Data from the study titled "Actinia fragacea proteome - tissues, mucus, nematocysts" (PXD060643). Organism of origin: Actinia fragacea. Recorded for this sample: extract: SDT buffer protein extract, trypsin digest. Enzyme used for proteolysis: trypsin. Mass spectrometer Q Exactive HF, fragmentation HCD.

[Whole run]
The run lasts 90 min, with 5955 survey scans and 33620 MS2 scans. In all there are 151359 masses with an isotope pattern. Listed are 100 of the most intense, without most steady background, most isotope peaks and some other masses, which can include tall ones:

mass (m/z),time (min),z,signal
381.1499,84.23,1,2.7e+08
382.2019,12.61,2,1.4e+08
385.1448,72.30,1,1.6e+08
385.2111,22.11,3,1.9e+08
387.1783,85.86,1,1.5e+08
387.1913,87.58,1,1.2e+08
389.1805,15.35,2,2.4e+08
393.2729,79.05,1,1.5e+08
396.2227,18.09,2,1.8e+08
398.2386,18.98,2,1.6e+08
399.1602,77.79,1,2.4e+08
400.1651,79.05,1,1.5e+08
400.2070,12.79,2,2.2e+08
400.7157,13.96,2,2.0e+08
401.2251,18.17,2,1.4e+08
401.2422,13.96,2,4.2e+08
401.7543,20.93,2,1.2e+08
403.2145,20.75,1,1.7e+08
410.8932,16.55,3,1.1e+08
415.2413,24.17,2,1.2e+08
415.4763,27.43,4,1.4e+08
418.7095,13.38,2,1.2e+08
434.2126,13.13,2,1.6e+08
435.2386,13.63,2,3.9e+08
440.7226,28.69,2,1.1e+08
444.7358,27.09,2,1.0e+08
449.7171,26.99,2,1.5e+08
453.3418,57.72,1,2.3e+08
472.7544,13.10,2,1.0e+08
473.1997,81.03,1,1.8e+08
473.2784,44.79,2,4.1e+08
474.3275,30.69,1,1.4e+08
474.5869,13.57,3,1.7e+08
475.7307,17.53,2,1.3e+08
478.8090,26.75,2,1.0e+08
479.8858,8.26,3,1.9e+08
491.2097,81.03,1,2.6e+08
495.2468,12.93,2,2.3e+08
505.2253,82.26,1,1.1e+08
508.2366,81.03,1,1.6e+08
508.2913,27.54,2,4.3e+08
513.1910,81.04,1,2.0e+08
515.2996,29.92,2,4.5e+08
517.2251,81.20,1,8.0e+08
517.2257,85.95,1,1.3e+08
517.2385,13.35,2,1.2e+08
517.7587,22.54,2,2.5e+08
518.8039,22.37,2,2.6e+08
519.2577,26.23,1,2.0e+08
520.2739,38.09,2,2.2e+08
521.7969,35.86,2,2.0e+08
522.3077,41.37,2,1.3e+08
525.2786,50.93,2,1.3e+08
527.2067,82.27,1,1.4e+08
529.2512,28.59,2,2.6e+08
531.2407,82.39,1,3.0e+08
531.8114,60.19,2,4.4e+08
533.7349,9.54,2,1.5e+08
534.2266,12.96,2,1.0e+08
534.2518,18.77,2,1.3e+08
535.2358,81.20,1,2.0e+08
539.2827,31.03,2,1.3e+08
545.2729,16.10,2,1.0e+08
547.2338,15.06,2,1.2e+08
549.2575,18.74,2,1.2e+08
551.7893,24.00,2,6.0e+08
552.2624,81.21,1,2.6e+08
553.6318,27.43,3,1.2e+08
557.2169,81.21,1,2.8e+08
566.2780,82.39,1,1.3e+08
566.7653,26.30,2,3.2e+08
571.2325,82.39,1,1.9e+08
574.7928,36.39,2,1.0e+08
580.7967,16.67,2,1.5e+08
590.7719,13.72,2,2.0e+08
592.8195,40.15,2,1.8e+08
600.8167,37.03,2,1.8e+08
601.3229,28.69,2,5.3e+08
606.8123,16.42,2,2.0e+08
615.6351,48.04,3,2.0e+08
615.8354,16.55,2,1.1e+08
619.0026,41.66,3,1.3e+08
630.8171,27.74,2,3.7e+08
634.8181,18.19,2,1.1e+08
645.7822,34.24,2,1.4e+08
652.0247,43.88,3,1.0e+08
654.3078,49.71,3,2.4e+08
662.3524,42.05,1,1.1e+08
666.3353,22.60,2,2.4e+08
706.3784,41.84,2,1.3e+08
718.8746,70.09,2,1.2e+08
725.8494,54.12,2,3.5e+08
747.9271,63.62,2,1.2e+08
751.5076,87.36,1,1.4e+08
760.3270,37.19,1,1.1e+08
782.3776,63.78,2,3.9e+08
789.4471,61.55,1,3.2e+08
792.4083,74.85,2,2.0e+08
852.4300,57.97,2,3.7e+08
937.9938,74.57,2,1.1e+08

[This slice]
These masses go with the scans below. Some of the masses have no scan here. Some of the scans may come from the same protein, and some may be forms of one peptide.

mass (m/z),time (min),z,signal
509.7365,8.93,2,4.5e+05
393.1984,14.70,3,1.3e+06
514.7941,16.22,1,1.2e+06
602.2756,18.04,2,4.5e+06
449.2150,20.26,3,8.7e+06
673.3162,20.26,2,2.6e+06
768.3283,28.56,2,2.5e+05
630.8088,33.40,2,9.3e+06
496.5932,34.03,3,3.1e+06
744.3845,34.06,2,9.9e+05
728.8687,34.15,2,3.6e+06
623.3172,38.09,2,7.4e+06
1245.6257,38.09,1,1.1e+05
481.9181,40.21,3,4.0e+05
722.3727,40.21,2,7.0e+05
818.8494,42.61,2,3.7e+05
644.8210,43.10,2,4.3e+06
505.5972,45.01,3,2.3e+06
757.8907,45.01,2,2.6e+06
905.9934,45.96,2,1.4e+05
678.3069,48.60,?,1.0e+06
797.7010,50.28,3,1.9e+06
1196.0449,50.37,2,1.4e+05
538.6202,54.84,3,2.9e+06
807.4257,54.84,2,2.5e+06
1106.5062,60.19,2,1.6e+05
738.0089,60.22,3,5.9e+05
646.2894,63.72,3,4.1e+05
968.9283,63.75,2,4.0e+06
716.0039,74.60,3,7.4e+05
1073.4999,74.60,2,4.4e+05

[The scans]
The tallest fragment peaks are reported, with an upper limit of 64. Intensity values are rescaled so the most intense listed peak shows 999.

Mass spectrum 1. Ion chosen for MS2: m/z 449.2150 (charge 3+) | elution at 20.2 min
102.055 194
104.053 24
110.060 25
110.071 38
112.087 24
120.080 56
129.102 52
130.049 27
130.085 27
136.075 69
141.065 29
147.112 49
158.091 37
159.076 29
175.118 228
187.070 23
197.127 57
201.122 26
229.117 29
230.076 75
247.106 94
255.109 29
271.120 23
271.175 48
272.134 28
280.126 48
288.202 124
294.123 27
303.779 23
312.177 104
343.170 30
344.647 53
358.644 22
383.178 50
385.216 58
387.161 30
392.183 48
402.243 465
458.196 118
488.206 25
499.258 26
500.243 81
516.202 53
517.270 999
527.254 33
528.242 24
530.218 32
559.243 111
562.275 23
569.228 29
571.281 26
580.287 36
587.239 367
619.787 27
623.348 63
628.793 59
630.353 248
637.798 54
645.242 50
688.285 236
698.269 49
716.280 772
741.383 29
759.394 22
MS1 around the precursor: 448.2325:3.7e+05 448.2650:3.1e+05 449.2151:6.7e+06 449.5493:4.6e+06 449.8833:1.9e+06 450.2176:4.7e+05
Best match: ADRDEEIDNLR
Chance of being right: 99%
Source protein: Myosin heavy chain, striated muscle-like isoform X1 (LOC116299520, A0A6P8IE54, Actinia tenebrosa)
Marked peaks:
102.055 194 imm E
104.053 24 ?
110.060 25 ?
110.071 38 ?
112.087 24 imm R-17
120.080 56 ?
129.102 52 ?
130.049 27 ?
130.085 27 ?
136.075 69 ?
141.065 29 ?
147.112 49 ?
158.091 37 y1-17
159.076 29 a2
175.118 228 y1
187.070 23 b2
197.127 57 ?
201.122 26 internal ID-28
229.117 29 internal ID
230.076 75 internal DN
247.106 94 ?
255.109 29 ?
271.120 23 ?
271.175 48 y2-17
272.134 28 internal DR
280.126 48 ?
288.202 124 y2
294.123 27 b5^2
303.779 23 ?
312.177 104 ?
343.170 30 b3
344.647 53 ?
358.644 22 b6^2
383.178 50 ?
385.216 58 y3-17
387.161 30 internal DRD
392.183 48 ?
402.243 465 y3
458.196 118 b4
488.206 25 ?
499.258 26 y4-18
500.243 81 y4-17
516.202 53 internal DRDE
517.270 999 y4
527.254 33 ?
528.242 24 ?
530.218 32 internal RDEE
559.243 111 a5
562.275 23 ?
569.228 29 b5-18
571.281 26 y9-18^2
580.287 36 y9^2
587.239 367 b5
619.787 27 ?
623.348 63 ?
628.793 59 y10-18^2
630.353 248 y5
637.798 54 y10^2
645.242 50 ?
688.285 236 a6
698.269 49 b6-18
716.280 772 b6
741.383 29 y6-18
759.394 22 y6

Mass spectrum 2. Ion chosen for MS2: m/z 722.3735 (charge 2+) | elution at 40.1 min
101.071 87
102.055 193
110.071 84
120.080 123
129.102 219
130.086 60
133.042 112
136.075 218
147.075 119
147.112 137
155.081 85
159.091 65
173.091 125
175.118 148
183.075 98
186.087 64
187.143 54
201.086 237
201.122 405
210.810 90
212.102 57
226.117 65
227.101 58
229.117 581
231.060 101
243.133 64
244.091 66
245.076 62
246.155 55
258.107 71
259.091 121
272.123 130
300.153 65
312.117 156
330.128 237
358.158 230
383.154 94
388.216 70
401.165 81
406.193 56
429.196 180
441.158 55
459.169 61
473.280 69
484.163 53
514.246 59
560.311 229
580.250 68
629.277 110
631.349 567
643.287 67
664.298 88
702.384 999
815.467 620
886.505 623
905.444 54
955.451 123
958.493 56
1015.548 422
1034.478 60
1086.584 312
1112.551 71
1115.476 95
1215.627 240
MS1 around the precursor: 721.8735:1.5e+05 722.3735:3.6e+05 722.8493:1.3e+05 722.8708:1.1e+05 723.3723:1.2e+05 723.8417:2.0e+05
Best match: VEEAEALAASNLAR
Chance of being right: 99%
Source protein: Myosin heavy chain, striated muscle-like isoform X1 (LOC116299520, A0A6P8IE54, Actinia tenebrosa)
Marked peaks:
101.071 87 ?
102.055 193 imm E
110.071 84 ?
120.080 123 ?
129.102 219 ?
130.086 60 ?
133.042 112 ?
136.075 218 ?
147.075 119 ?
147.112 137 ?
155.081 85 ?
159.091 65 ?
173.091 125 internal EA-28
175.118 148 y1
183.075 98 internal EA-18
186.087 64 ?
187.143 54 ?
201.086 237 internal EA
201.122 405 a2
210.810 90 ?
212.102 57 ?
226.117 65 ?
227.101 58 ?
229.117 581 b2
231.060 101 ?
243.133 64 ?
244.091 66 ?
245.076 62 ?
246.155 55 y2
258.107 71 ?
259.091 121 internal EE
272.123 130 internal AEA
300.153 65 ?
312.117 156 internal EEA-18
330.128 237 internal EEA
358.158 230 b3
383.154 94 ?
388.216 70 ?
401.165 81 internal EAEA
406.193 56 ?
429.196 180 b4
441.158 55 ?
459.169 61 internal EEAE
473.280 69 y4
484.163 53 ?
514.246 59 ?
560.311 229 y5
580.250 68 ?
629.277 110 b6
631.349 567 y6
643.287 67 ?
664.298 88 ?
702.384 999 y7
815.467 620 y8
886.505 623 y9
905.444 54 ?
955.451 123 ?
958.493 56 ?
1015.548 422 y10
1034.478 60 ?
1086.584 312 y11
1112.551 71 ?
1115.476 95 ?
1215.627 240 y12

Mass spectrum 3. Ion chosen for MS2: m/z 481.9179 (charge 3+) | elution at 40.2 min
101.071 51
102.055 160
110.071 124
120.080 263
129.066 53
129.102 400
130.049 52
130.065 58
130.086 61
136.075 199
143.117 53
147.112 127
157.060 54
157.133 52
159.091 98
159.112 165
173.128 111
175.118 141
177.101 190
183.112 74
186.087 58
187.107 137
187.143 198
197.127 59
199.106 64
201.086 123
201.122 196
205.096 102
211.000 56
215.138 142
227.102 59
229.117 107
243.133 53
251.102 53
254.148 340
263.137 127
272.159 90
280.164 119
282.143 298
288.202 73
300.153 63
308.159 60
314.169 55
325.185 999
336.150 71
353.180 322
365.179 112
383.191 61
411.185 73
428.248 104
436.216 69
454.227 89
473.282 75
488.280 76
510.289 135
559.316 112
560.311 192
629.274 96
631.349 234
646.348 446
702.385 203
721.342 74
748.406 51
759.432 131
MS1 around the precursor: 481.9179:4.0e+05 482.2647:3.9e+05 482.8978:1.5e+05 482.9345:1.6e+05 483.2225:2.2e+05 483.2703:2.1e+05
Same neutral mass as scan 2, in a different charge state and at about the same time. Recurring here: that scan's b2, b6, y1, y4, y5, y6 and y7.
Best match: VEEAEALAASNLAR
Chance of being right: 90%
Source protein: Myosin heavy chain, striated muscle-like isoform X1 (LOC116299520, A0A6P8IE54, Actinia tenebrosa)
Marked peaks:
101.071 51 ?
102.055 160 imm E
110.071 124 ?
120.080 263 ?
129.066 53 ?
129.102 400 ?
130.049 52 ?
130.065 58 ?
130.086 61 ?
136.075 199 ?
143.117 53 ?
147.112 127 ?
157.060 54 ?
157.133 52 ?
159.091 98 ?
159.112 165 ?
173.128 111 ?
175.118 141 y1
177.101 190 ?
183.112 74 ?
186.087 58 ?
187.107 137 ?
187.143 198 ?
197.127 59 ?
199.106 64 ?
201.086 123 ?
201.122 196 a2
205.096 102 ?
211.000 56 ?
215.138 142 ?
227.102 59 ?
229.117 107 b2
243.133 53 ?
251.102 53 ?
254.148 340 ?
263.137 127 ?
272.159 90 ?
280.164 119 ?
282.143 298 ?
288.202 73 ?
300.153 63 ?
308.159 60 ?
314.169 55 ?
325.185 999 ?
336.150 71 ?
353.180 322 ?
365.179 112 ?
383.191 61 ?
411.185 73 b4-18
428.248 104 ?
436.216 69 ?
454.227 89 ?
473.282 75 y4
488.280 76 ?
510.289 135 ?
559.316 112 ?
560.311 192 y5
629.274 96 b6
631.349 234 y6
646.348 446 ?
702.385 203 y7
721.342 74 ?
748.406 51 ?
759.432 131 ?

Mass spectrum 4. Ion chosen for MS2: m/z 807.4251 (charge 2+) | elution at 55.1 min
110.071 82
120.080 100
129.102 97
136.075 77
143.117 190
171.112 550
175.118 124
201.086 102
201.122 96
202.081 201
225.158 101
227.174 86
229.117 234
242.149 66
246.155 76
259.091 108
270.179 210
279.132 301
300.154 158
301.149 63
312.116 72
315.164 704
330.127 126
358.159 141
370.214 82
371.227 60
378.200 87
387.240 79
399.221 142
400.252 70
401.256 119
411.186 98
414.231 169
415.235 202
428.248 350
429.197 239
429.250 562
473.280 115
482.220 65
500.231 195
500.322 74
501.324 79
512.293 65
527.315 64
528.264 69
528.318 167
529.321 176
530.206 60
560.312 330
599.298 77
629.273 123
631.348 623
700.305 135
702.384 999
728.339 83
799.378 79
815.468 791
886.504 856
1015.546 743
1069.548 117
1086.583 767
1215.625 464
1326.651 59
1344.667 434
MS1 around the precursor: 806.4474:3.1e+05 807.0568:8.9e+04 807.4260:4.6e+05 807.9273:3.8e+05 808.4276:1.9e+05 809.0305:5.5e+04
Against scan 2, this peptide measures about 170.10 Da heavier. Shared peaks include scan 2's y5, y6, y7, y8, y9, y10, y11 and y12. Moved by the same mass: that scan's b2 to 399.221 (b4 here), b3 to 528.264 (b5 here), b4 to 599.298 (b6 here), b6 to 799.378 (b8 here).
Best match: VAVEEAEALAASNLAR
Chance of being right: 99%
Source protein: Myosin heavy chain, striated muscle-like isoform X1 (LOC116299520, A0A6P8IE54, Actinia tenebrosa)
Marked peaks:
110.071 82 ?
120.080 100 ?
129.102 97 ?
136.075 77 ?
143.117 190 a2
171.112 550 b2
175.118 124 y1
201.086 102 internal EA
201.122 96 internal VE-28
202.081 201 internal SN
225.158 101 ?
227.174 86 ?
229.117 234 internal VE
242.149 66 ?
246.155 76 y2
259.091 108 internal EE
270.179 210 b3
279.132 301 ?
300.154 158 internal AVE
301.149 63 ?
312.116 72 internal EEA-18
315.164 704 internal SNL
330.127 126 internal EEA
358.159 141 internal VEE
370.214 82 ?
371.227 60 a4
378.200 87 ?
387.240 79 ?
399.221 142 b4
400.252 70 ?
401.256 119 ?
411.186 98 ?
414.231 169 ?
415.235 202 ?
428.248 350 ?
429.197 239 internal AVEE
429.250 562 ?
473.280 115 y4
482.220 65 ?
500.231 195 ?
500.322 74 ?
501.324 79 ?
512.293 65 ?
527.315 64 ?
528.264 69 b5
528.318 167 ?
529.321 176 ?
530.206 60 ?
560.312 330 y5
599.298 77 b6
629.273 123 ?
631.348 623 y6
700.305 135 ?
702.384 999 y7
728.339 83 b7
799.378 79 b8
815.468 791 y8
886.504 856 y9
1015.546 743 y10
1069.548 117 y11-17
1086.583 767 y11
1215.625 464 y12
1326.651 59 y13-18
1344.667 434 y13

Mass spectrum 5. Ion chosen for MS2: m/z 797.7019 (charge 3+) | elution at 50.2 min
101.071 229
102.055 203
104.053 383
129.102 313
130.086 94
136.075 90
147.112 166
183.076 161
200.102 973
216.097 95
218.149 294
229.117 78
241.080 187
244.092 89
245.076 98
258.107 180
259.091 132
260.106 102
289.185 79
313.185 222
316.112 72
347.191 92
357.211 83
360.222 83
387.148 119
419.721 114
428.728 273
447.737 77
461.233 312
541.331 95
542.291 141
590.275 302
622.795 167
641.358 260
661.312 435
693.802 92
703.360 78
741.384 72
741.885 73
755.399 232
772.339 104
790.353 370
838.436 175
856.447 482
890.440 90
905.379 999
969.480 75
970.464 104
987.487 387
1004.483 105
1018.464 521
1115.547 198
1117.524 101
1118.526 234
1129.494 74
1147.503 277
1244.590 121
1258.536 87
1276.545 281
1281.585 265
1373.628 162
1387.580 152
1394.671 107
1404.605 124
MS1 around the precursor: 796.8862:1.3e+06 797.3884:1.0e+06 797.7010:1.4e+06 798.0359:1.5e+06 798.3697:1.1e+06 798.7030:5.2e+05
Best match: KLDGQVNTMQEELDEAENEAK
Chance of being right: 99%
Source protein: Myosin heavy chain, striated muscle-like isoform X1 (LOC116299520, A0A6P8IE54, Actinia tenebrosa)
Marked peaks:
101.071 229 imm Q
102.055 203 imm E
104.053 383 imm M
129.102 313 y1-18
130.086 94 y1-17
136.075 90 ?
147.112 166 y1
183.076 161 ?
200.102 973 ?
216.097 95 internal NT
218.149 294 y2
229.117 78 internal LD
241.080 187 internal EE-18
244.092 89 internal EN
245.076 98 internal DE
258.107 180 internal QE
259.091 132 internal EE
260.106 102 internal MQ
289.185 79 ?
313.185 222 ?
316.112 72 internal DEA
347.191 92 y3
357.211 83 b3
360.222 83 ?
387.148 119 internal QEE
419.721 114 b8-18^2
428.728 273 b8^2
447.737 77 ?
461.233 312 y4
541.331 95 ?
542.291 141 b5
590.275 302 y5
622.795 167 b11^2
641.358 260 b6
661.312 435 y6
693.802 92 y12-18^2
703.360 78 ?
741.384 72 ?
741.885 73 ?
755.399 232 b7
772.339 104 y7-18
790.353 370 y7
838.436 175 b8-18
856.447 482 b8
890.440 90 ?
905.379 999 y8
969.480 75 b9-18
970.464 104 b9-17
987.487 387 b9
1004.483 105 ?
1018.464 521 y9
1115.547 198 b10
1117.524 101 ?
1118.526 234 ?
1129.494 74 y10-18
1147.503 277 y10
1244.590 121 b11
1258.536 87 y11-18
1276.545 281 y11
1281.585 265 ?
1373.628 162 b12
1387.580 152 y12-17
1394.671 107 ?
1404.605 124 y12

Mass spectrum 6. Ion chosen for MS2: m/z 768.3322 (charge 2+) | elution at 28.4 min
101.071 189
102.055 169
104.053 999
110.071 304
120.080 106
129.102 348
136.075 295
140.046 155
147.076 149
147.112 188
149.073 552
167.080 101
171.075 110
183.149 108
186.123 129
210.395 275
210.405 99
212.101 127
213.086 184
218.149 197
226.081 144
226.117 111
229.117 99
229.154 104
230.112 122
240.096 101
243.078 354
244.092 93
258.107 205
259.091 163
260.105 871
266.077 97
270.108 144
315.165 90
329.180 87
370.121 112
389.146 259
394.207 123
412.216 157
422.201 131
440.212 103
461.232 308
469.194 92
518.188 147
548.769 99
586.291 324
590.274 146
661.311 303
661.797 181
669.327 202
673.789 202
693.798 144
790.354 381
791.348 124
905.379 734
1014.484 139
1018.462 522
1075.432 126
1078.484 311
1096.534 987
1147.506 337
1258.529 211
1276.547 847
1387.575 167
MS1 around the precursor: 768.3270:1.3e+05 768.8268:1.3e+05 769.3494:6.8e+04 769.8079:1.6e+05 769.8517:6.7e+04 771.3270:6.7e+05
Against scan 5, the neutral mass is about 855.43 Da lighter. Recurring here: scan 5's y4, y5, y6, y7, y8, y9, y10 and y11. Moved by the same mass: scan 5's b10 to 260.105 (b2 here), b11 to 389.146 (b3 here), b12 to 518.188 (b4 here).
Best match: MQEELDEAENEAK
Chance of being right: 90%
Source protein: Myosin heavy chain, striated muscle-like isoform X1 (LOC116299520, A0A6P8IE54, Actinia tenebrosa)
Marked peaks:
101.071 189 imm Q
102.055 169 imm E
104.053 999 imm M
110.071 304 ?
120.080 106 ?
129.102 348 y1-18
136.075 295 ?
140.046 155 ?
147.076 149 ?
147.112 188 y1
149.073 552 ?
167.080 101 ?
171.075 110 ?
183.149 108 ?
186.123 129 ?
210.395 275 ?
210.405 99 ?
212.101 127 ?
213.086 184 ?
218.149 197 y2
226.081 144 internal EN-18
226.117 111 ?
229.117 99 internal LD
229.154 104 ?
230.112 122 internal QE-28
240.096 101 internal QE-18
243.078 354 b2-17
244.092 93 internal EN
258.107 205 internal QE
259.091 163 internal EE
260.105 871 b2
266.077 97 ?
270.108 144 ?
315.165 90 ?
329.180 87 y3-18
370.121 112 ?
389.146 259 b3
394.207 123 ?
412.216 157 ?
422.201 131 ?
440.212 103 ?
461.232 308 y4
469.194 92 ?
518.188 147 b4
548.769 99 ?
586.291 324 ?
590.274 146 y5
661.311 303 y6
661.797 181 ?
669.327 202 ?
673.789 202 ?
693.798 144 y12-18^2
790.354 381 y7
791.348 124 ?
905.379 734 y8
1014.484 139 ?
1018.462 522 y9
1075.432 126 ?
1078.484 311 ?
1096.534 987 ?
1147.506 337 y10
1258.529 211 y11-18
1276.547 847 y11
1387.575 167 y12-17

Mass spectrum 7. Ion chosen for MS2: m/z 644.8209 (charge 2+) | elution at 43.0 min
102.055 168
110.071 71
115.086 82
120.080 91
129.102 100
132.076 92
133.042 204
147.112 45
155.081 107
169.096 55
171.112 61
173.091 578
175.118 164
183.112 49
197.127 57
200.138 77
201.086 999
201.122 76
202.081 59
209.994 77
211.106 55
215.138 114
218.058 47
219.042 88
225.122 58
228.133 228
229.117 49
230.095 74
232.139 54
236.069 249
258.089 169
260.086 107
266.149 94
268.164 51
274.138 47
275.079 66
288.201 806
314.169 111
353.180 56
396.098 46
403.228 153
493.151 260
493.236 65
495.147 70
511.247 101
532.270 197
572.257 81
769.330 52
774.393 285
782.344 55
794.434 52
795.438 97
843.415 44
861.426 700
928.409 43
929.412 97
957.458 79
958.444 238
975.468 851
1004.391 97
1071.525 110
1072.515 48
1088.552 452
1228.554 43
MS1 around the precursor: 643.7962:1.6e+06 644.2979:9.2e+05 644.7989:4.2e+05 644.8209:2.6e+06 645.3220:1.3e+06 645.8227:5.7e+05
Best match: AELNSELEDLR
Chance of being right: 99%
Source protein: Myosin heavy chain, striated muscle-like isoform X1 (LOC116299520, A0A6P8IE54, Actinia tenebrosa)
Marked peaks:
102.055 168 imm E
110.071 71 ?
115.086 82 ?
120.080 91 ?
129.102 100 ?
132.076 92 ?
133.042 204 ?
147.112 45 ?
155.081 107 ?
169.096 55 ?
171.112 61 ?
173.091 578 a2
175.118 164 y1
183.112 49 ?
197.127 57 ?
200.138 77 internal LN-28
201.086 999 b2
201.122 76 internal DL-28
202.081 59 internal NS
209.994 77 ?
211.106 55 ?
215.138 114 ?
218.058 47 ?
219.042 88 ?
225.122 58 ?
228.133 228 internal LN
229.117 49 internal DL
230.095 74 ?
232.139 54 ?
236.069 249 ?
258.089 169 ?
260.086 107 ?
266.149 94 ?
268.164 51 ?
274.138 47 ?
275.079 66 ?
288.201 806 y2
314.169 111 b3
353.180 56 ?
396.098 46 ?
403.228 153 y3
493.151 260 ?
493.236 65 ?
495.147 70 ?
511.247 101 ?
532.270 197 y4
572.257 81 ?
769.330 52 ?
774.393 285 y6
782.344 55 ?
794.434 52 ?
795.438 97 ?
843.415 44 y7-18
861.426 700 y7
928.409 43 ?
929.412 97 ?
957.458 79 y8-18
958.444 238 y8-17
975.468 851 y8
1004.391 97 ?
1071.525 110 y9-17
1072.515 48 ?
1088.552 452 y9
1228.554 43 ?

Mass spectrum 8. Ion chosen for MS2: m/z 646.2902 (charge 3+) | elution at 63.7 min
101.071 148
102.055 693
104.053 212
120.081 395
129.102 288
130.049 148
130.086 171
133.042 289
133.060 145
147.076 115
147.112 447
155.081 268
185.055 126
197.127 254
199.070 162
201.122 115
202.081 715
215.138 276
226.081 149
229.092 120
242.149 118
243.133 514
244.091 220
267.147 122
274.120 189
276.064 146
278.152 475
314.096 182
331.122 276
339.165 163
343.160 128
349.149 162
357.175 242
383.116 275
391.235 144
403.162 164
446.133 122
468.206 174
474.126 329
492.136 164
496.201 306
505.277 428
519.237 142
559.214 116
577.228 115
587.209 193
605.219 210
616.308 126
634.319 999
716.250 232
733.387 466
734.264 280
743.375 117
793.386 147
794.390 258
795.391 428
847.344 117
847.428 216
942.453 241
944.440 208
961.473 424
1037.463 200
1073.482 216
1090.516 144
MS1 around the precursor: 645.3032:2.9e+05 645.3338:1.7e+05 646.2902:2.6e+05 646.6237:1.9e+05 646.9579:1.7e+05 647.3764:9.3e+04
Best match: ESDC[Carbamidomethyl]IELENNVENLMK
Chance of being right: 99%
Source protein: Myosin heavy chain, striated muscle-like isoform X1 (LOC116299520, A0A6P8IE54, Actinia tenebrosa)
Marked peaks:
101.071 148 ?
102.055 693 a1
104.053 212 imm M
120.081 395 ?
129.102 288 y1-18
130.049 148 ?
130.086 171 y1-17
133.042 289 imm C(cam)
133.060 145 ?
147.076 115 ?
147.112 447 y1
155.081 268 ?
185.055 126 ?
197.127 254 ?
199.070 162 b2-18
201.122 115 ?
202.081 715 ?
215.138 276 internal IE-28
226.081 149 internal EN-18
229.092 120 internal NN
242.149 118 ?
243.133 514 internal IE
244.091 220 internal EN
267.147 122 ?
274.120 189 internal C[Carbamidomethyl]I
276.064 146 internal DC[Carbamidomethyl]
278.152 475 y2
314.096 182 b3-18
331.122 276 ?
339.165 163 internal LEN-18
343.160 128 internal NVE
349.149 162 ?
357.175 242 internal LEN
383.116 275 ?
391.235 144 y3
403.162 164 internal C[Carbamidomethyl]IE
446.133 122 ?
468.206 174 ?
474.126 329 b4-18
492.136 164 b4
496.201 306 ?
505.277 428 y4
519.237 142 ?
559.214 116 ?
577.228 115 a5
587.209 193 b5-18
605.219 210 b5
616.308 126 y5-18
634.319 999 y5
716.250 232 b6-18
733.387 466 y6
734.264 280 b6
743.375 117 ?
793.386 147 ?
794.390 258 ?
795.391 428 ?
847.344 117 b7
847.428 216 y7
942.453 241 ?
944.440 208 y8-17
961.473 424 y8
1037.463 200 ?
1073.482 216 y9-17
1090.516 144 y9

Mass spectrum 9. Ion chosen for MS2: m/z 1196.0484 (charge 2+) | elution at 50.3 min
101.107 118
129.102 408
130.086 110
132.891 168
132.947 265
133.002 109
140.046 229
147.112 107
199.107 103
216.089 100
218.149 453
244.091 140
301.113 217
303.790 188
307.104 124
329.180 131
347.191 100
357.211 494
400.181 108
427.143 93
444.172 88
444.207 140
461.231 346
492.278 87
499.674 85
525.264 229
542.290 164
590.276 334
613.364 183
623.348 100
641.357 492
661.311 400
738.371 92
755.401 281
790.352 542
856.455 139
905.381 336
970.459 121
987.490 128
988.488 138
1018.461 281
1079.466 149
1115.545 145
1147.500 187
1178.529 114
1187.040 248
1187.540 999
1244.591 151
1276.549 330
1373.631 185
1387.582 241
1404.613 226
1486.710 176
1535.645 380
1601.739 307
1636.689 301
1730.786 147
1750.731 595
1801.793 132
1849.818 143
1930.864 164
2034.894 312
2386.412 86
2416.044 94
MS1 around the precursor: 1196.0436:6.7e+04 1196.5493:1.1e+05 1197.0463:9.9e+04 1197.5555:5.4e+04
The same neutral mass as scan 5, in a different charge state and at about the same time. The peaks in common include that scan's y5, y6, y7, y8, y9, y10, y11 and y12.
Best match: KLDGQVNTMQEELDEAENEAK
Chance of being right: 99%
Source protein: Myosin heavy chain, striated muscle-like isoform X1 (LOC116299520, A0A6P8IE54, Actinia tenebrosa)
Marked peaks:
101.107 118 a1
129.102 408 y1-18
130.086 110 y1-17
132.891 168 ?
132.947 265 ?
133.002 109 ?
140.046 229 ?
147.112 107 y1
199.107 103 ?
216.089 100 ?
218.149 453 y2
244.091 140 internal EN
301.113 217 internal DGQ
303.790 188 ?
307.104 124 ?
329.180 131 y3-18
347.191 100 y3
357.211 494 b3
400.181 108 internal DGQV
427.143 93 ?
444.172 88 internal EAEN
444.207 140 y4-17
461.231 346 y4
492.278 87 ?
499.674 85 ?
525.264 229 b5-17
542.290 164 b5
590.276 334 y5
613.364 183 a6
623.348 100 b6-18
641.357 492 b6
661.311 400 y6
738.371 92 b7-17
755.401 281 b7
790.352 542 y7
856.455 139 b8
905.381 336 y8
970.459 121 b9-17
987.490 128 b9
988.488 138 b9 M+1
1018.461 281 y9
1079.466 149 ?
1115.545 145 b10
1147.500 187 y10
1178.529 114 ?
1187.040 248 p-18^2
1187.540 999 p-17^2
1244.591 151 b11
1276.549 330 y11
1373.631 185 b12
1387.582 241 y12-17
1404.613 226 y12
1486.710 176 b13
1535.645 380 y13
1601.739 307 b14
1636.689 301 y14
1730.786 147 b15
1750.731 595 y15
1801.793 132 ?
1849.818 143 y16
1930.864 164 b17
2034.894 312 y18
2386.412 86 ?
2416.044 94 ?

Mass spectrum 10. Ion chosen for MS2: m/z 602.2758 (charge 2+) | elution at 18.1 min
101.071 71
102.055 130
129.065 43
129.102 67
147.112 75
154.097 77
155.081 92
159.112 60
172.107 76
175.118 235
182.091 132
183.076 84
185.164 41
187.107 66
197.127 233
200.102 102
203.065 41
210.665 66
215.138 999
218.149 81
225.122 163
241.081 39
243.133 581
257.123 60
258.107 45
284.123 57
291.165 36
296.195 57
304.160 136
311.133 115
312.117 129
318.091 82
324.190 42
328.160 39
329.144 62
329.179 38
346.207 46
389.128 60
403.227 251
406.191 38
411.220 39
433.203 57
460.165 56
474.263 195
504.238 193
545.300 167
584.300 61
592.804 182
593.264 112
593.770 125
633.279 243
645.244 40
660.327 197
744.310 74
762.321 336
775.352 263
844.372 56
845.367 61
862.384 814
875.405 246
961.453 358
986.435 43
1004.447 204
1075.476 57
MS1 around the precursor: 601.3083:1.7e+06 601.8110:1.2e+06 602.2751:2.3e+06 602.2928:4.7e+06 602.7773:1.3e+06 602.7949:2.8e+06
Best match: QAELEEAEER
Chance of being right: 99%
Source protein: Myosin heavy chain, striated muscle-like isoform X1 (LOC116299520, A0A6P8IE54, Actinia tenebrosa)
Marked peaks:
101.071 71 a1
102.055 130 imm E
129.065 43 ?
129.102 67 ?
147.112 75 ?
154.097 77 ?
155.081 92 ?
159.112 60 ?
172.107 76 a2
175.118 235 y1
182.091 132 b2-18
183.076 84 b2-17
185.164 41 ?
187.107 66 ?
197.127 233 ?
200.102 102 b2
203.065 41 ?
210.665 66 ?
215.138 999 ?
218.149 81 ?
225.122 163 ?
241.081 39 ?
243.133 581 ?
257.123 60 ?
258.107 45 ?
284.123 57 ?
291.165 36 ?
296.195 57 ?
304.160 136 y2
311.133 115 b3-18
312.117 129 b3-17
318.091 82 ?
324.190 42 ?
328.160 39 ?
329.144 62 b3
329.179 38 ?
346.207 46 ?
389.128 60 ?
403.227 251 ?
406.191 38 ?
411.220 39 ?
433.203 57 y3
460.165 56 ?
474.263 195 ?
504.238 193 y4
545.300 167 ?
584.300 61 ?
592.804 182 ?
593.264 112 p-18^2
593.770 125 p-18^2 M+1
633.279 243 y5
645.244 40 ?
660.327 197 ?
744.310 74 y6-18
762.321 336 y6
775.352 263 ?
844.372 56 ?
845.367 61 ?
862.384 814 ?
875.405 246 y7
961.453 358 ?
986.435 43 y8-18
1004.447 204 y8
1075.476 57 y9

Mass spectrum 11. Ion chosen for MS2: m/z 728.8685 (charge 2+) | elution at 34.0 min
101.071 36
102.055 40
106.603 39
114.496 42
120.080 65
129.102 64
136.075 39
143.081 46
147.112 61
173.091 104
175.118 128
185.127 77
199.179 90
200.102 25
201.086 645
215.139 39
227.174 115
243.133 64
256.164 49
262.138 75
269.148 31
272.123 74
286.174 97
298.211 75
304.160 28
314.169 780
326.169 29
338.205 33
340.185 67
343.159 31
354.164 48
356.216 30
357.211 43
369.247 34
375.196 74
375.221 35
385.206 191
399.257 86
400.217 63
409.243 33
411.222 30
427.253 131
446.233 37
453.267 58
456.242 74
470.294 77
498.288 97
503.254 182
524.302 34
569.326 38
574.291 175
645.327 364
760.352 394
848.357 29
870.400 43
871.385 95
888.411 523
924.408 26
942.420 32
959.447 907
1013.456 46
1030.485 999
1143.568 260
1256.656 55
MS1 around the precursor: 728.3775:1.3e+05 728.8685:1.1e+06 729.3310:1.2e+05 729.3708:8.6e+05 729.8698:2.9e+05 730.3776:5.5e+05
Best match: AELLAAQDAAGAAER
Chance of being right: 99%
Source protein: Myosin heavy chain, striated muscle-like isoform X1 (LOC116299520, A0A6P8IE54, Actinia tenebrosa)
Marked peaks:
101.071 36 imm Q
102.055 40 imm E
106.603 39 ?
114.496 42 ?
120.080 65 ?
129.102 64 ?
136.075 39 ?
143.081 46 internal AA
147.112 61 ?
173.091 104 a2
175.118 128 y1
185.127 77 internal LA
199.179 90 internal LL-28
200.102 25 internal AQ
201.086 645 b2
215.139 39 internal EL-28
227.174 115 internal LL
243.133 64 internal EL
256.164 49 internal LAA
262.138 75 ?
269.148 31 ?
272.123 74 internal AAE
286.174 97 a3
298.211 75 internal LLA
304.160 28 y2
314.169 780 b3
326.169 29 ?
338.205 33 internal ELL-18
340.185 67 ?
343.159 31 ?
354.164 48 ?
356.216 30 internal ELL
357.211 43 ?
369.247 34 internal LLAA
375.196 74 y3
375.221 35 ?
385.206 191 ?
399.257 86 a4
400.217 63 ?
409.243 33 b4-18
411.222 30 ?
427.253 131 b4
446.233 37 y4
453.267 58 ?
456.242 74 ?
470.294 77 a5
498.288 97 b5
503.254 182 y5
524.302 34 ?
569.326 38 b6
574.291 175 y6
645.327 364 y7
760.352 394 y8
848.357 29 ?
870.400 43 y9-18
871.385 95 y9-17
888.411 523 y9
924.408 26 ?
942.420 32 y10-17
959.447 907 y10
1013.456 46 y11-17
1030.485 999 y11
1143.568 260 y12
1256.656 55 y13

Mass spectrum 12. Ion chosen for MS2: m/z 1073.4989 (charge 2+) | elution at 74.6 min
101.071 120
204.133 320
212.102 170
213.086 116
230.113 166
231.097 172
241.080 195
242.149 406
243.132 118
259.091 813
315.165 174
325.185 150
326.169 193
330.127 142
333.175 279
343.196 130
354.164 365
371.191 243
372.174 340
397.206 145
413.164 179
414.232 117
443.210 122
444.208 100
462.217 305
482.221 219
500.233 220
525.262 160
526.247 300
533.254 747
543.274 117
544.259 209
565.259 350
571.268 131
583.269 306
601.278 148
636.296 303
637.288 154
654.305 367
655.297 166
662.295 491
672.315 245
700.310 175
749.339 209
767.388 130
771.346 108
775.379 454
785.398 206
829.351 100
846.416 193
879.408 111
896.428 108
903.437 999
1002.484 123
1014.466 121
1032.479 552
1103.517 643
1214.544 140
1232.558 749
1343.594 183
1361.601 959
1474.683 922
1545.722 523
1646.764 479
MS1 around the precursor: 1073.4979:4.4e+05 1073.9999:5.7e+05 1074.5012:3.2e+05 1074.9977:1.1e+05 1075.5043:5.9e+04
Best match: EELQTALEEAEGALEAEEGK
Chance of being right: 99%
Source protein: Myosin heavy chain, striated muscle-like isoform X1 (LOC116299520, A0A6P8IE54, Actinia tenebrosa)
Marked peaks:
101.071 120 imm Q
204.133 320 y2
212.102 170 internal QT-18
213.086 116 ?
230.113 166 internal QT
231.097 172 a2
241.080 195 b2-18
242.149 406 internal LQ
243.132 118 internal EL
259.091 813 b2
315.165 174 y3-18
325.185 150 internal LQT-18
326.169 193 ?
330.127 142 internal EEA
333.175 279 y3
343.196 130 internal LQT
354.164 365 b3-18
371.191 243 internal ELQ
372.174 340 b3
397.206 145 ?
413.164 179 ?
414.232 117 internal LQTA
443.210 122 internal ALEE
444.208 100 y4-18
462.217 305 y4
482.221 219 b4-18
500.233 220 b4
525.262 160 ?
526.247 300 ?
533.254 747 y5
543.274 117 ?
544.259 209 ?
565.259 350 ?
571.268 131 ?
583.269 306 b5-18
601.278 148 b5
636.296 303 ?
637.288 154 ?
654.305 367 b6-18
655.297 166 ?
662.295 491 y6
672.315 245 b6
700.310 175 ?
749.339 209 ?
767.388 130 b7-18
771.346 108 ?
775.379 454 y7
785.398 206 b7
829.351 100 ?
846.416 193 y8
879.408 111 y17-17^2
896.428 108 b8-18
903.437 999 y9
1002.484 123 ?
1014.466 121 y10-18
1032.479 552 y10
1103.517 643 y11
1214.544 140 y12-18
1232.558 749 y12
1343.594 183 y13-18
1361.601 959 y13
1474.683 922 y14
1545.722 523 y15
1646.764 479 y16

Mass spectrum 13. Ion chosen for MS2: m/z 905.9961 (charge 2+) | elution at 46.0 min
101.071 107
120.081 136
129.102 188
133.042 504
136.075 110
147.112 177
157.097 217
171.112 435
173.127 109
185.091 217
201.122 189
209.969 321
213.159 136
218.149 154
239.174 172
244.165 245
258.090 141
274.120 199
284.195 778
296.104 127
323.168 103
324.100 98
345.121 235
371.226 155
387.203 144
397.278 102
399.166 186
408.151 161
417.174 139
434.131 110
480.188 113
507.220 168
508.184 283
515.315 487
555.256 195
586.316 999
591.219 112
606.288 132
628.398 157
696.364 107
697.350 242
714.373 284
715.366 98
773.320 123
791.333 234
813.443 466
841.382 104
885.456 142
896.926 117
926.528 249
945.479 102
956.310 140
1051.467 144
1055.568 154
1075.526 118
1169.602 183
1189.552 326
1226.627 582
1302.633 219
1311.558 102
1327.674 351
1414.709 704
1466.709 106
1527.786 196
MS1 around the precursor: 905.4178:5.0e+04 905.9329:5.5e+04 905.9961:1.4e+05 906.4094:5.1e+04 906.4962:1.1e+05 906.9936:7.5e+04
Best match: VAILSTGNEIVQPTGSPK
Chance of being right: 99%
Source protein: Gephyrin-like (LOC116294904, A0A6P8I0P5, Actinia tenebrosa)
Marked peaks:
101.071 107 imm Q
120.081 136 ?
129.102 188 y1-18
133.042 504 ?
136.075 110 ?
147.112 177 y1
157.097 217 internal SP-28
171.112 435 b2
173.127 109 internal LS-28
185.091 217 internal SP
201.122 189 internal LS
209.969 321 ?
213.159 136 internal IV
218.149 154 ?
239.174 172 ?
244.165 245 y2
258.090 141 ?
274.120 199 ?
284.195 778 b3
296.104 127 ?
323.168 103 ?
324.100 98 ?
345.121 235 ?
371.226 155 ?
387.203 144 ?
397.278 102 b4
399.166 186 ?
408.151 161 ?
417.174 139 ?
434.131 110 ?
480.188 113 ?
507.220 168 ?
508.184 283 ?
515.315 487 ?
555.256 195 ?
586.316 999 y6
591.219 112 ?
606.288 132 ?
628.398 157 ?
696.364 107 y7-18
697.350 242 y7-17
714.373 284 y7
715.366 98 ?
773.320 123 ?
791.333 234 ?
813.443 466 y8
841.382 104 ?
885.456 142 b9
896.926 117 ?
926.528 249 y9
945.479 102 ?
956.310 140 ?
1051.467 144 ?
1055.568 154 y10
1075.526 118 ?
1169.602 183 y11
1189.552 326 ?
1226.627 582 y12
1302.633 219 ?
1311.558 102 ?
1327.674 351 y13
1414.709 704 y14
1466.709 106 ?
1527.786 196 y15

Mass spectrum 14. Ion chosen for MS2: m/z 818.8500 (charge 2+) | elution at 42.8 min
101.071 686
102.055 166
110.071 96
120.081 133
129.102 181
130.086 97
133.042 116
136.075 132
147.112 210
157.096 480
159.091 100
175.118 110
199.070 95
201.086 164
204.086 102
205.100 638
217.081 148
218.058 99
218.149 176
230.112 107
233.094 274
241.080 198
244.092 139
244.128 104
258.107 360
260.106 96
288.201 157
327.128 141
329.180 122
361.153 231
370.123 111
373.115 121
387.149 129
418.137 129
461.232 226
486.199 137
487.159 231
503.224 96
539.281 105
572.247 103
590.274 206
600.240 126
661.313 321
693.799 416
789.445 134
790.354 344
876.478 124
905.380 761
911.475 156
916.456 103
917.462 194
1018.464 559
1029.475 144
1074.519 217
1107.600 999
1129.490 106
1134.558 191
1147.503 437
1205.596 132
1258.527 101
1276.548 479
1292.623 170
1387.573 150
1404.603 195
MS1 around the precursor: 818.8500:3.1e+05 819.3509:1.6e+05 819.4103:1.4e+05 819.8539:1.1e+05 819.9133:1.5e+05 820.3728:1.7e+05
Against scan 6, this peptide measures about 101.04 Da heavier. Recurring here: that scan's y4, y5, y6, y7, y8, y9, y10 and y11.
Best match: TMQEELDEAENEAK
Chance of being right: 99%
Source protein: Myosin heavy chain, striated muscle-like isoform X1 (LOC116299520, A0A6P8IE54, Actinia tenebrosa)
Marked peaks:
101.071 686 imm Q
102.055 166 imm E
110.071 96 ?
120.081 133 ?
129.102 181 y1-18
130.086 97 y1-17
133.042 116 ?
136.075 132 ?
147.112 210 y1
157.096 480 ?
159.091 100 ?
175.118 110 ?
199.070 95 ?
201.086 164 internal EA
204.086 102 ?
205.100 638 a2
217.081 148 ?
218.058 99 ?
218.149 176 y2
230.112 107 internal QE-28
233.094 274 b2
241.080 198 ?
244.092 139 internal EN
244.128 104 ?
258.107 360 internal QE
260.106 96 internal MQ
288.201 157 ?
327.128 141 ?
329.180 122 y3-18
361.153 231 b3
370.123 111 ?
373.115 121 ?
387.149 129 internal QEE
418.137 129 ?
461.232 226 y4
486.199 137 ?
487.159 231 ?
503.224 96 ?
539.281 105 ?
572.247 103 ?
590.274 206 y5
600.240 126 ?
661.313 321 y6
693.799 416 y12-18^2
789.445 134 ?
790.354 344 y7
876.478 124 ?
905.380 761 y8
911.475 156 ?
916.456 103 ?
917.462 194 ?
1018.464 559 y9
1029.475 144 ?
1074.519 217 ?
1107.600 999 ?
1129.490 106 y10-18
1134.558 191 ?
1147.503 437 y10
1205.596 132 ?
1258.527 101 y11-18
1276.548 479 y11
1292.623 170 ?
1387.573 150 y12-17
1404.603 195 y12

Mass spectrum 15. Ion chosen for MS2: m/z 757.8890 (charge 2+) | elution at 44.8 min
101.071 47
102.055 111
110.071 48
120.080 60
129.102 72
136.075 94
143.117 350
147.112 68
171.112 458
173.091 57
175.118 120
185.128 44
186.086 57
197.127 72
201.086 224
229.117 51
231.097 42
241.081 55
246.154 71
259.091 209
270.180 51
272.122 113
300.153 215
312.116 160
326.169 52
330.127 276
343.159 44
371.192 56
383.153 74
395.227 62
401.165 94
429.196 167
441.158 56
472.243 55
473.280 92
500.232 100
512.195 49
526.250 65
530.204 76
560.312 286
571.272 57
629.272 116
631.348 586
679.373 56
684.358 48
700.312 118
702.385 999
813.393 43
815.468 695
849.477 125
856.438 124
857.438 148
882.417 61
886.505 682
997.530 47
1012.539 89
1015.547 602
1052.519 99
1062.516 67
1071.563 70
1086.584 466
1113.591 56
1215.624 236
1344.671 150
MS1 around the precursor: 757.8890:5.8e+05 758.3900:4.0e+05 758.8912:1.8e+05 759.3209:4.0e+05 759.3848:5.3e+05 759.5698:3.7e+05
Against scan 2, the neutral mass is about 71.03 Da heavier. Shared peaks include that scan's y5, y6, y7, y8, y9, y10, y11 and y12. Moved by the same mass: that scan's b2 to 300.153 (b3 here), b3 to 429.196 (b4 here), b4 to 500.232 (b5 here), b6 to 700.312 (b7 here).
Best match: AVEEAEALAASNLAR
Chance of being right: 99%
Source protein: Myosin heavy chain, striated muscle-like isoform X1 (LOC116299520, A0A6P8IE54, Actinia tenebrosa)
Marked peaks:
101.071 47 ?
102.055 111 imm E
110.071 48 ?
120.080 60 ?
129.102 72 ?
136.075 94 ?
143.117 350 a2
147.112 68 ?
171.112 458 b2
173.091 57 internal EA-28
175.118 120 y1
185.128 44 internal AL
186.086 57 ?
197.127 72 ?
201.086 224 internal EA
229.117 51 internal VE
231.097 42 internal EE-28
241.081 55 internal EE-18
246.154 71 y2
259.091 209 internal EE
270.180 51 ?
272.122 113 internal AEA
300.153 215 b3
312.116 160 internal EEA-18
326.169 52 ?
330.127 276 internal EEA
343.159 44 ?
371.192 56 ?
383.153 74 ?
395.227 62 ?
401.165 94 internal EAEA
429.196 167 b4
441.158 56 ?
472.243 55 ?
473.280 92 y4
500.232 100 b5
512.195 49 ?
526.250 65 ?
530.204 76 ?
560.312 286 y5
571.272 57 ?
629.272 116 b6
631.348 586 y6
679.373 56 ?
684.358 48 ?
700.312 118 b7
702.385 999 y7
813.393 43 b8
815.468 695 y8
849.477 125 ?
856.438 124 ?
857.438 148 ?
882.417 61 ?
886.505 682 y9
997.530 47 y10-18
1012.539 89 ?
1015.547 602 y10
1052.519 99 ?
1062.516 67 ?
1071.563 70 ?
1086.584 466 y11
1113.591 56 ?
1215.624 236 y12
1344.671 150 y13

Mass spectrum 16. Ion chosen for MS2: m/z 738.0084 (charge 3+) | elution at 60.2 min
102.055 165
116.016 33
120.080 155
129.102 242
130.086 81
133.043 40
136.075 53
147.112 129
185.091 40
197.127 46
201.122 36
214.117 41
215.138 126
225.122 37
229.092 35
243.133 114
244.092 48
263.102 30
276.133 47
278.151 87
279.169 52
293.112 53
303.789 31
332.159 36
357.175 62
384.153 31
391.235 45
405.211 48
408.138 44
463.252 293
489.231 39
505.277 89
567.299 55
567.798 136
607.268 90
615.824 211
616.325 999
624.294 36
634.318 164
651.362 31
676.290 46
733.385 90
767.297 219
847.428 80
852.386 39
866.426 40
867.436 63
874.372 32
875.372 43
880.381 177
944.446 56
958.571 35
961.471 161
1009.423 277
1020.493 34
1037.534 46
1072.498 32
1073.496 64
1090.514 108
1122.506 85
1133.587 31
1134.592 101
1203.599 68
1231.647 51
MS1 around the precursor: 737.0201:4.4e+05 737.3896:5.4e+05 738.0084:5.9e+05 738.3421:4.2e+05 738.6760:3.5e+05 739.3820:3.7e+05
Relative to scan 8, the neutral mass is about 275.15 Da heavier. Shared peaks include that scan's y2, y3, y4, y5, y6, y7, y8 and y9. Shifted by that mass: scan 8's b4 to 767.297 (b6 here), b5 to 880.381 (b7 here), b6 to 1009.423 (b8 here), b7 to 1122.506 (b9 here).
Best match: KFESDC[Carbamidomethyl]IELENNVENLMK
Chance of being right: 99%
Source protein: Myosin heavy chain, striated muscle-like isoform X1 (LOC116299520, A0A6P8IE54, Actinia tenebrosa)
Marked peaks:
102.055 165 imm E
116.016 33 ?
120.080 155 imm F
129.102 242 y1-18
130.086 81 y1-17
133.043 40 imm C(cam)
136.075 53 ?
147.112 129 y1
185.091 40 ?
197.127 46 ?
201.122 36 ?
214.117 41 ?
215.138 126 ?
225.122 37 ?
229.092 35 ?
243.133 114 ?
244.092 48 ?
263.102 30 ?
276.133 47 ?
278.151 87 y2
279.169 52 ?
293.112 53 ?
303.789 31 ?
332.159 36 ?
357.175 62 internal LEN
384.153 31 b6^2
391.235 45 y3
405.211 48 b3
408.138 44 ?
463.252 293 ?
489.231 39 ?
505.277 89 y4
567.299 55 ?
567.798 136 ?
607.268 90 b5
615.824 211 ?
616.325 999 ?
624.294 36 ?
634.318 164 y5
651.362 31 ?
676.290 46 ?
733.385 90 y6
767.297 219 b6
847.428 80 y7
852.386 39 y14-17^2
866.426 40 ?
867.436 63 ?
874.372 32 ?
875.372 43 ?
880.381 177 b7
944.446 56 y8-17
958.571 35 ?
961.471 161 y8
1009.423 277 b8
1020.493 34 ?
1037.534 46 ?
1072.498 32 y9-18
1073.496 64 y9-17
1090.514 108 y9
1122.506 85 b9
1133.587 31 ?
1134.592 101 ?
1203.599 68 y10
1231.647 51 ?

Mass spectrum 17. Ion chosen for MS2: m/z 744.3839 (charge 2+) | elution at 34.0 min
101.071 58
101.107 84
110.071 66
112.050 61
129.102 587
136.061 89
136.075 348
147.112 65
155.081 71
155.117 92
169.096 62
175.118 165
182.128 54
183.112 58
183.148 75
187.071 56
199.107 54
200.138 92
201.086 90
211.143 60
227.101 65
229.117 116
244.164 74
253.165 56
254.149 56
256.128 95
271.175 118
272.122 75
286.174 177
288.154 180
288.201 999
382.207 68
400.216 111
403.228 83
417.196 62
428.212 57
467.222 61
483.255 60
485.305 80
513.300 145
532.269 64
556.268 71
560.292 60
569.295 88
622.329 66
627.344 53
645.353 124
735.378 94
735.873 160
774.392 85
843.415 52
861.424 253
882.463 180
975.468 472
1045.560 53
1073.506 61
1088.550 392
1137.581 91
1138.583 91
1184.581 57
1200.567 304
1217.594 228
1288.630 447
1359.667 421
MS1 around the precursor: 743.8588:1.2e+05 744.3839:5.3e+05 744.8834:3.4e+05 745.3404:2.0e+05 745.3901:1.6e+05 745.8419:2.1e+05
Relative to scan 7, the neutral mass is about 199.13 Da heavier. Recurring here: scan 7's y1, y2, y3, y4, y6, y7, y8 and y9. Shifted by that mass: that scan's b2 to 400.216 (b4 here), b3 to 513.300 (b5 here).
Best match: KAAELNSELEDLR
Chance of being right: 99%
Source protein: Myosin heavy chain, striated muscle-like isoform X1 (LOC116299520, A0A6P8IE54, Actinia tenebrosa)
Marked peaks:
101.071 58 ?
101.107 84 a1
110.071 66 ?
112.050 61 ?
129.102 587 ?
136.061 89 ?
136.075 348 ?
147.112 65 ?
155.081 71 ?
155.117 92 ?
169.096 62 ?
175.118 165 y1
182.128 54 b2-18
183.112 58 b2-17
183.148 75 ?
187.071 56 ?
199.107 54 ?
200.138 92 b2
201.086 90 internal AE
211.143 60 ?
227.101 65 ?
229.117 116 internal DL
244.164 74 ?
253.165 56 b3-18
254.149 56 b3-17
256.128 95 ?
271.175 118 b3
272.122 75 internal AAE
286.174 177 ?
288.154 180 ?
288.201 999 y2
382.207 68 b4-18
400.216 111 b4
403.228 83 y3
417.196 62 ?
428.212 57 internal AELN
467.222 61 ?
483.255 60 ?
485.305 80 a5
513.300 145 b5
532.269 64 y4
556.268 71 ?
560.292 60 ?
569.295 88 ?
622.329 66 ?
627.344 53 b6
645.353 124 y5
735.378 94 p-18^2
735.873 160 p-17^2
774.392 85 y6
843.415 52 b8
861.424 253 y7
882.463 180 ?
975.468 472 y8
1045.560 53 ?
1073.506 61 ?
1088.550 392 y9
1137.581 91 ?
1138.583 91 ?
1184.581 57 ?
1200.567 304 b11
1217.594 228 y10
1288.630 447 y11
1359.667 421 y12

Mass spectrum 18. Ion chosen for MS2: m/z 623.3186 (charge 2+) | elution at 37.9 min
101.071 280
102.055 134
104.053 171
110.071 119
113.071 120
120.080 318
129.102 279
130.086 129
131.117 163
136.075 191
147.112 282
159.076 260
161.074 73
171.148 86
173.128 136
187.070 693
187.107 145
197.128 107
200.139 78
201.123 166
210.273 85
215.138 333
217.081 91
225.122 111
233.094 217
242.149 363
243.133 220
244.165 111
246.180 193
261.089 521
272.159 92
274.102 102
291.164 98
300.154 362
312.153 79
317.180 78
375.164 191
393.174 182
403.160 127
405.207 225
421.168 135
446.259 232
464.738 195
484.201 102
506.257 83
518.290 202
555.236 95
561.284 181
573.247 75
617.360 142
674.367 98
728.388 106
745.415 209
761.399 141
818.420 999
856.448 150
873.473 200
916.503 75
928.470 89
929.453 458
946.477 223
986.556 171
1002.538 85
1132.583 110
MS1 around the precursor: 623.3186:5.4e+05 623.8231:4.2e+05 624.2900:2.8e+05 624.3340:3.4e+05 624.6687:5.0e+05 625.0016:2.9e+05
Best match: DALQGSLDAEVK
Chance of being right: 99%
Source protein: Myosin heavy chain, striated muscle-like isoform X1 (LOC116299520, A0A6P8IE54, Actinia tenebrosa)
Marked peaks:
101.071 280 imm Q
102.055 134 imm E
104.053 171 ?
110.071 119 ?
113.071 120 ?
120.080 318 ?
129.102 279 y1-18
130.086 129 y1-17
131.117 163 ?
136.075 191 ?
147.112 282 y1
159.076 260 a2
161.074 73 ?
171.148 86 ?
173.128 136 ?
187.070 693 b2
187.107 145 ?
197.128 107 ?
200.139 78 ?
201.123 166 ?
210.273 85 ?
215.138 333 ?
217.081 91 ?
225.122 111 ?
233.094 217 ?
242.149 363 ?
243.133 220 ?
244.165 111 ?
246.180 193 y2
261.089 521 ?
272.159 92 a3
274.102 102 ?
291.164 98 ?
300.154 362 b3
312.153 79 ?
317.180 78 ?
375.164 191 ?
393.174 182 ?
403.160 127 ?
405.207 225 ?
421.168 135 ?
446.259 232 y4
464.738 195 y9-18^2
484.201 102 ?
506.257 83 ?
518.290 202 ?
555.236 95 b6-17
561.284 181 y5
573.247 75 ?
617.360 142 ?
674.367 98 y6
728.388 106 ?
745.415 209 ?
761.399 141 y7
818.420 999 y8
856.448 150 ?
873.473 200 ?
916.503 75 ?
928.470 89 y9-18
929.453 458 y9-17
946.477 223 y9
986.556 171 ?
1002.538 85 ?
1132.583 110 ?

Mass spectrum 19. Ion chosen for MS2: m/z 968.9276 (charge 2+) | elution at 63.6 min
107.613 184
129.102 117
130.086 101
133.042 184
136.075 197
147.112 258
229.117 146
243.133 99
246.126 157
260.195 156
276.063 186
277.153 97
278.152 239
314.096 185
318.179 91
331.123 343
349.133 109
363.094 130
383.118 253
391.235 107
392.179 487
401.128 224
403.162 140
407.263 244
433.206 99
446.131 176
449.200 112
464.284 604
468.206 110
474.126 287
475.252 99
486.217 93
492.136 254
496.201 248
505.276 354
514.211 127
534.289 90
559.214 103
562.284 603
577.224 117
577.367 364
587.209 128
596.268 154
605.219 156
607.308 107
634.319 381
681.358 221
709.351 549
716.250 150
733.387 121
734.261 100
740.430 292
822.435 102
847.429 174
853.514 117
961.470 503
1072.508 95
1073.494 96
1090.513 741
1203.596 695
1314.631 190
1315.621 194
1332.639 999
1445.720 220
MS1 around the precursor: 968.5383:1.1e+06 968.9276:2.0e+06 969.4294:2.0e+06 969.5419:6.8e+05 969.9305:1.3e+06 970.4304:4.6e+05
Same neutral mass as scan 8, in a different charge state and at about the same time. Shared peaks include that scan's y2, y3, y4, y5, y6, y7, y8 and y9.
Best match: ESDC[Carbamidomethyl]IELENNVENLMK
Chance of being right: 99%
Source protein: Myosin heavy chain, striated muscle-like isoform X1 (LOC116299520, A0A6P8IE54, Actinia tenebrosa)
Marked peaks:
107.613 184 ?
129.102 117 y1-18
130.086 101 y1-17
133.042 184 imm C(cam)
136.075 197 ?
147.112 258 y1
229.117 146 internal VE
243.133 99 internal IE
246.126 157 ?
260.195 156 ?
276.063 186 internal DC[Carbamidomethyl]
277.153 97 ?
278.152 239 y2
314.096 185 b3-18
318.179 91 ?
331.123 343 ?
349.133 109 ?
363.094 130 internal SDC[Carbamidomethyl]
383.118 253 ?
391.235 107 y3
392.179 487 ?
401.128 224 ?
403.162 140 internal C[Carbamidomethyl]IE
407.263 244 ?
433.206 99 ?
446.131 176 ?
449.200 112 ?
464.284 604 ?
468.206 110 ?
474.126 287 b4-18
475.252 99 ?
486.217 93 internal ELEN
492.136 254 b4
496.201 248 ?
505.276 354 y4
514.211 127 ?
534.289 90 ?
559.214 103 ?
562.284 603 ?
577.224 117 a5
577.367 364 ?
587.209 128 b5-18
596.268 154 ?
605.219 156 b5
607.308 107 ?
634.319 381 y5
681.358 221 ?
709.351 549 ?
716.250 150 b6-18
733.387 121 y6
734.261 100 b6
740.430 292 ?
822.435 102 ?
847.429 174 y7
853.514 117 ?
961.470 503 y8
1072.508 95 y9-18
1073.494 96 y9-17
1090.513 741 y9
1203.596 695 y10
1314.631 190 y11-18
1315.621 194 y11-17
1332.639 999 y11
1445.720 220 y12

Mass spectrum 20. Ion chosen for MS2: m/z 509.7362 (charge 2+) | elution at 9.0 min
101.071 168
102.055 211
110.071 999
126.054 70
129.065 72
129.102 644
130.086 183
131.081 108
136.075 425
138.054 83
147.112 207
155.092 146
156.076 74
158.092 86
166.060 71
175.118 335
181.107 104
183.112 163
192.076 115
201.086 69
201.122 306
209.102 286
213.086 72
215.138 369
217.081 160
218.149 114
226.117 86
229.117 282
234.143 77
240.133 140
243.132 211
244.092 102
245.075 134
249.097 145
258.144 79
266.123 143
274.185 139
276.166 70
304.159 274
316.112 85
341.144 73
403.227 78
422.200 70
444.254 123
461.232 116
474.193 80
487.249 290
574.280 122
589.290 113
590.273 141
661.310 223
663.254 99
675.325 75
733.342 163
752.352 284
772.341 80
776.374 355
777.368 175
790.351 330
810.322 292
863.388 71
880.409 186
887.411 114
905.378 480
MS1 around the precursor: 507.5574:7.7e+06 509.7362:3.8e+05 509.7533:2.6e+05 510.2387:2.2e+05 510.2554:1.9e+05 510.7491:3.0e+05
Compared with scan 6, this peptide measures about 517.19 Da lighter. Recurring here: that scan's y1, y2, y4, y5, y6, y7 and y8.
Best match: LDEAENEAK
Chance of being right: 99%
Source protein: Myosin heavy chain, striated muscle-like isoform X1 (LOC116299520, A0A6P8IE54, Actinia tenebrosa)
Marked peaks:
101.071 168 ?
102.055 211 imm E
110.071 999 ?
126.054 70 ?
129.065 72 ?
129.102 644 y1-18
130.086 183 y1-17
131.081 108 ?
136.075 425 ?
138.054 83 ?
147.112 207 y1
155.092 146 ?
156.076 74 ?
158.092 86 ?
166.060 71 ?
175.118 335 ?
181.107 104 ?
183.112 163 ?
192.076 115 ?
201.086 69 ?
201.122 306 a2
209.102 286 ?
213.086 72 ?
215.138 369 ?
217.081 160 ?
218.149 114 y2
226.117 86 ?
229.117 282 b2
234.143 77 ?
240.133 140 ?
243.132 211 ?
244.092 102 ?
245.075 134 ?
249.097 145 ?
258.144 79 ?
266.123 143 ?
274.185 139 ?
276.166 70 ?
304.159 274 ?
316.112 85 internal DEA
341.144 73 ?
403.227 78 ?
422.200 70 ?
444.254 123 ?
461.232 116 y4
474.193 80 ?
487.249 290 ?
574.280 122 ?
589.290 113 ?
590.273 141 y5
661.310 223 y6
663.254 99 ?
675.325 75 ?
733.342 163 ?
752.352 284 ?
772.341 80 y7-18
776.374 355 ?
777.368 175 ?
790.351 330 y7
810.322 292 ?
863.388 71 ?
880.409 186 ?
887.411 114 ?
905.378 480 y8

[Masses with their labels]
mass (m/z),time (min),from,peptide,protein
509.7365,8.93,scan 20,LDEAENEAK,"Myosin heavy chain, striated muscle-like isoform X1 (A0A6P8IE54)"
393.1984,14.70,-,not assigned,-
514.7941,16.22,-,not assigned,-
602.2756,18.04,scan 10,QAELEEAEER,"Myosin heavy chain, striated muscle-like isoform X1 (A0A6P8IE54)"
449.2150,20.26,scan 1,ADRDEEIDNLR,"Myosin heavy chain, striated muscle-like isoform X1 (A0A6P8IE54)"
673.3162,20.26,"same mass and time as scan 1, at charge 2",ADRDEEIDNLR,"Myosin heavy chain, striated muscle-like isoform X1 (A0A6P8IE54)"
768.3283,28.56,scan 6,MQEELDEAENEAK,"Myosin heavy chain, striated muscle-like isoform X1 (A0A6P8IE54)"
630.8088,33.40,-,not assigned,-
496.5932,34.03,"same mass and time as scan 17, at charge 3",KAAELNSELEDLR,"Myosin heavy chain, striated muscle-like isoform X1 (A0A6P8IE54)"
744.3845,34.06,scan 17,KAAELNSELEDLR,"Myosin heavy chain, striated muscle-like isoform X1 (A0A6P8IE54)"
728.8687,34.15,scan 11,AELLAAQDAAGAAER,"Myosin heavy chain, striated muscle-like isoform X1 (A0A6P8IE54)"
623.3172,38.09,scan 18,DALQGSLDAEVK,"Myosin heavy chain, striated muscle-like isoform X1 (A0A6P8IE54)"
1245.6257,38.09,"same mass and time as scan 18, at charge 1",DALQGSLDAEVK,"Myosin heavy chain, striated muscle-like isoform X1 (A0A6P8IE54)"
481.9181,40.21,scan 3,VEEAEALAASNLAR,"Myosin heavy chain, striated muscle-like isoform X1 (A0A6P8IE54)"
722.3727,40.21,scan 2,VEEAEALAASNLAR,"Myosin heavy chain, striated muscle-like isoform X1 (A0A6P8IE54)"
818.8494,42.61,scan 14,TMQEELDEAENEAK,"Myosin heavy chain, striated muscle-like isoform X1 (A0A6P8IE54)"
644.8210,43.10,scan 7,AELNSELEDLR,"Myosin heavy chain, striated muscle-like isoform X1 (A0A6P8IE54)"
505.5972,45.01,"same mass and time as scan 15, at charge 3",AVEEAEALAASNLAR,"Myosin heavy chain, striated muscle-like isoform X1 (A0A6P8IE54)"
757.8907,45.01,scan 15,AVEEAEALAASNLAR,"Myosin heavy chain, striated muscle-like isoform X1 (A0A6P8IE54)"
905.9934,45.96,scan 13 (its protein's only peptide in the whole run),VAILSTGNEIVQPTGSPK,Gephyrin-like (A0A6P8I0P5) (rests on one peptide)
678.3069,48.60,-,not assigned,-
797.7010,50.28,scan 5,KLDGQVNTMQEELDEAENEAK,"Myosin heavy chain, striated muscle-like isoform X1 (A0A6P8IE54)"
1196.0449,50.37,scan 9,KLDGQVNTMQEELDEAENEAK,"Myosin heavy chain, striated muscle-like isoform X1 (A0A6P8IE54)"
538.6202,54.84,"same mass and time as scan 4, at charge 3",VAVEEAEALAASNLAR,"Myosin heavy chain, striated muscle-like isoform X1 (A0A6P8IE54)"
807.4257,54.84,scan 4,VAVEEAEALAASNLAR,"Myosin heavy chain, striated muscle-like isoform X1 (A0A6P8IE54)"
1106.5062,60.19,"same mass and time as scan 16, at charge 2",KFESDC[Carbamidomethyl]IELENNVENLMK,"Myosin heavy chain, striated muscle-like isoform X1 (A0A6P8IE54)"
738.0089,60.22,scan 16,KFESDC[Carbamidomethyl]IELENNVENLMK,"Myosin heavy chain, striated muscle-like isoform X1 (A0A6P8IE54)"
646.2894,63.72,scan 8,ESDC[Carbamidomethyl]IELENNVENLMK,"Myosin heavy chain, striated muscle-like isoform X1 (A0A6P8IE54)"
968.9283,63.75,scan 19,ESDC[Carbamidomethyl]IELENNVENLMK,"Myosin heavy chain, striated muscle-like isoform X1 (A0A6P8IE54)"
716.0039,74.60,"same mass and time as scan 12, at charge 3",EELQTALEEAEGALEAEEGK,"Myosin heavy chain, striated muscle-like isoform X1 (A0A6P8IE54)"
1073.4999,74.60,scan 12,EELQTALEEAEGALEAEEGK,"Myosin heavy chain, striated muscle-like isoform X1 (A0A6P8IE54)"

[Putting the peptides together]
- Scans 1, 2, 3, 4, 5, 6, 7, 8, 9, 10, 11, 12, 14, 15, 16, 17, 18, 19 and 20: 16 peptides of Myosin heavy chain, striated muscle-like isoform X1 (LOC116299520, A0A6P8IE54, Actinia tenebrosa). These scans cover residues 1528-1547, 1567-1577, 1585-1596, 1607-1624, 1667-1679, 1719-1739, 1757-1771, 1870-1885 and 1890-1899 of its 1948 residues.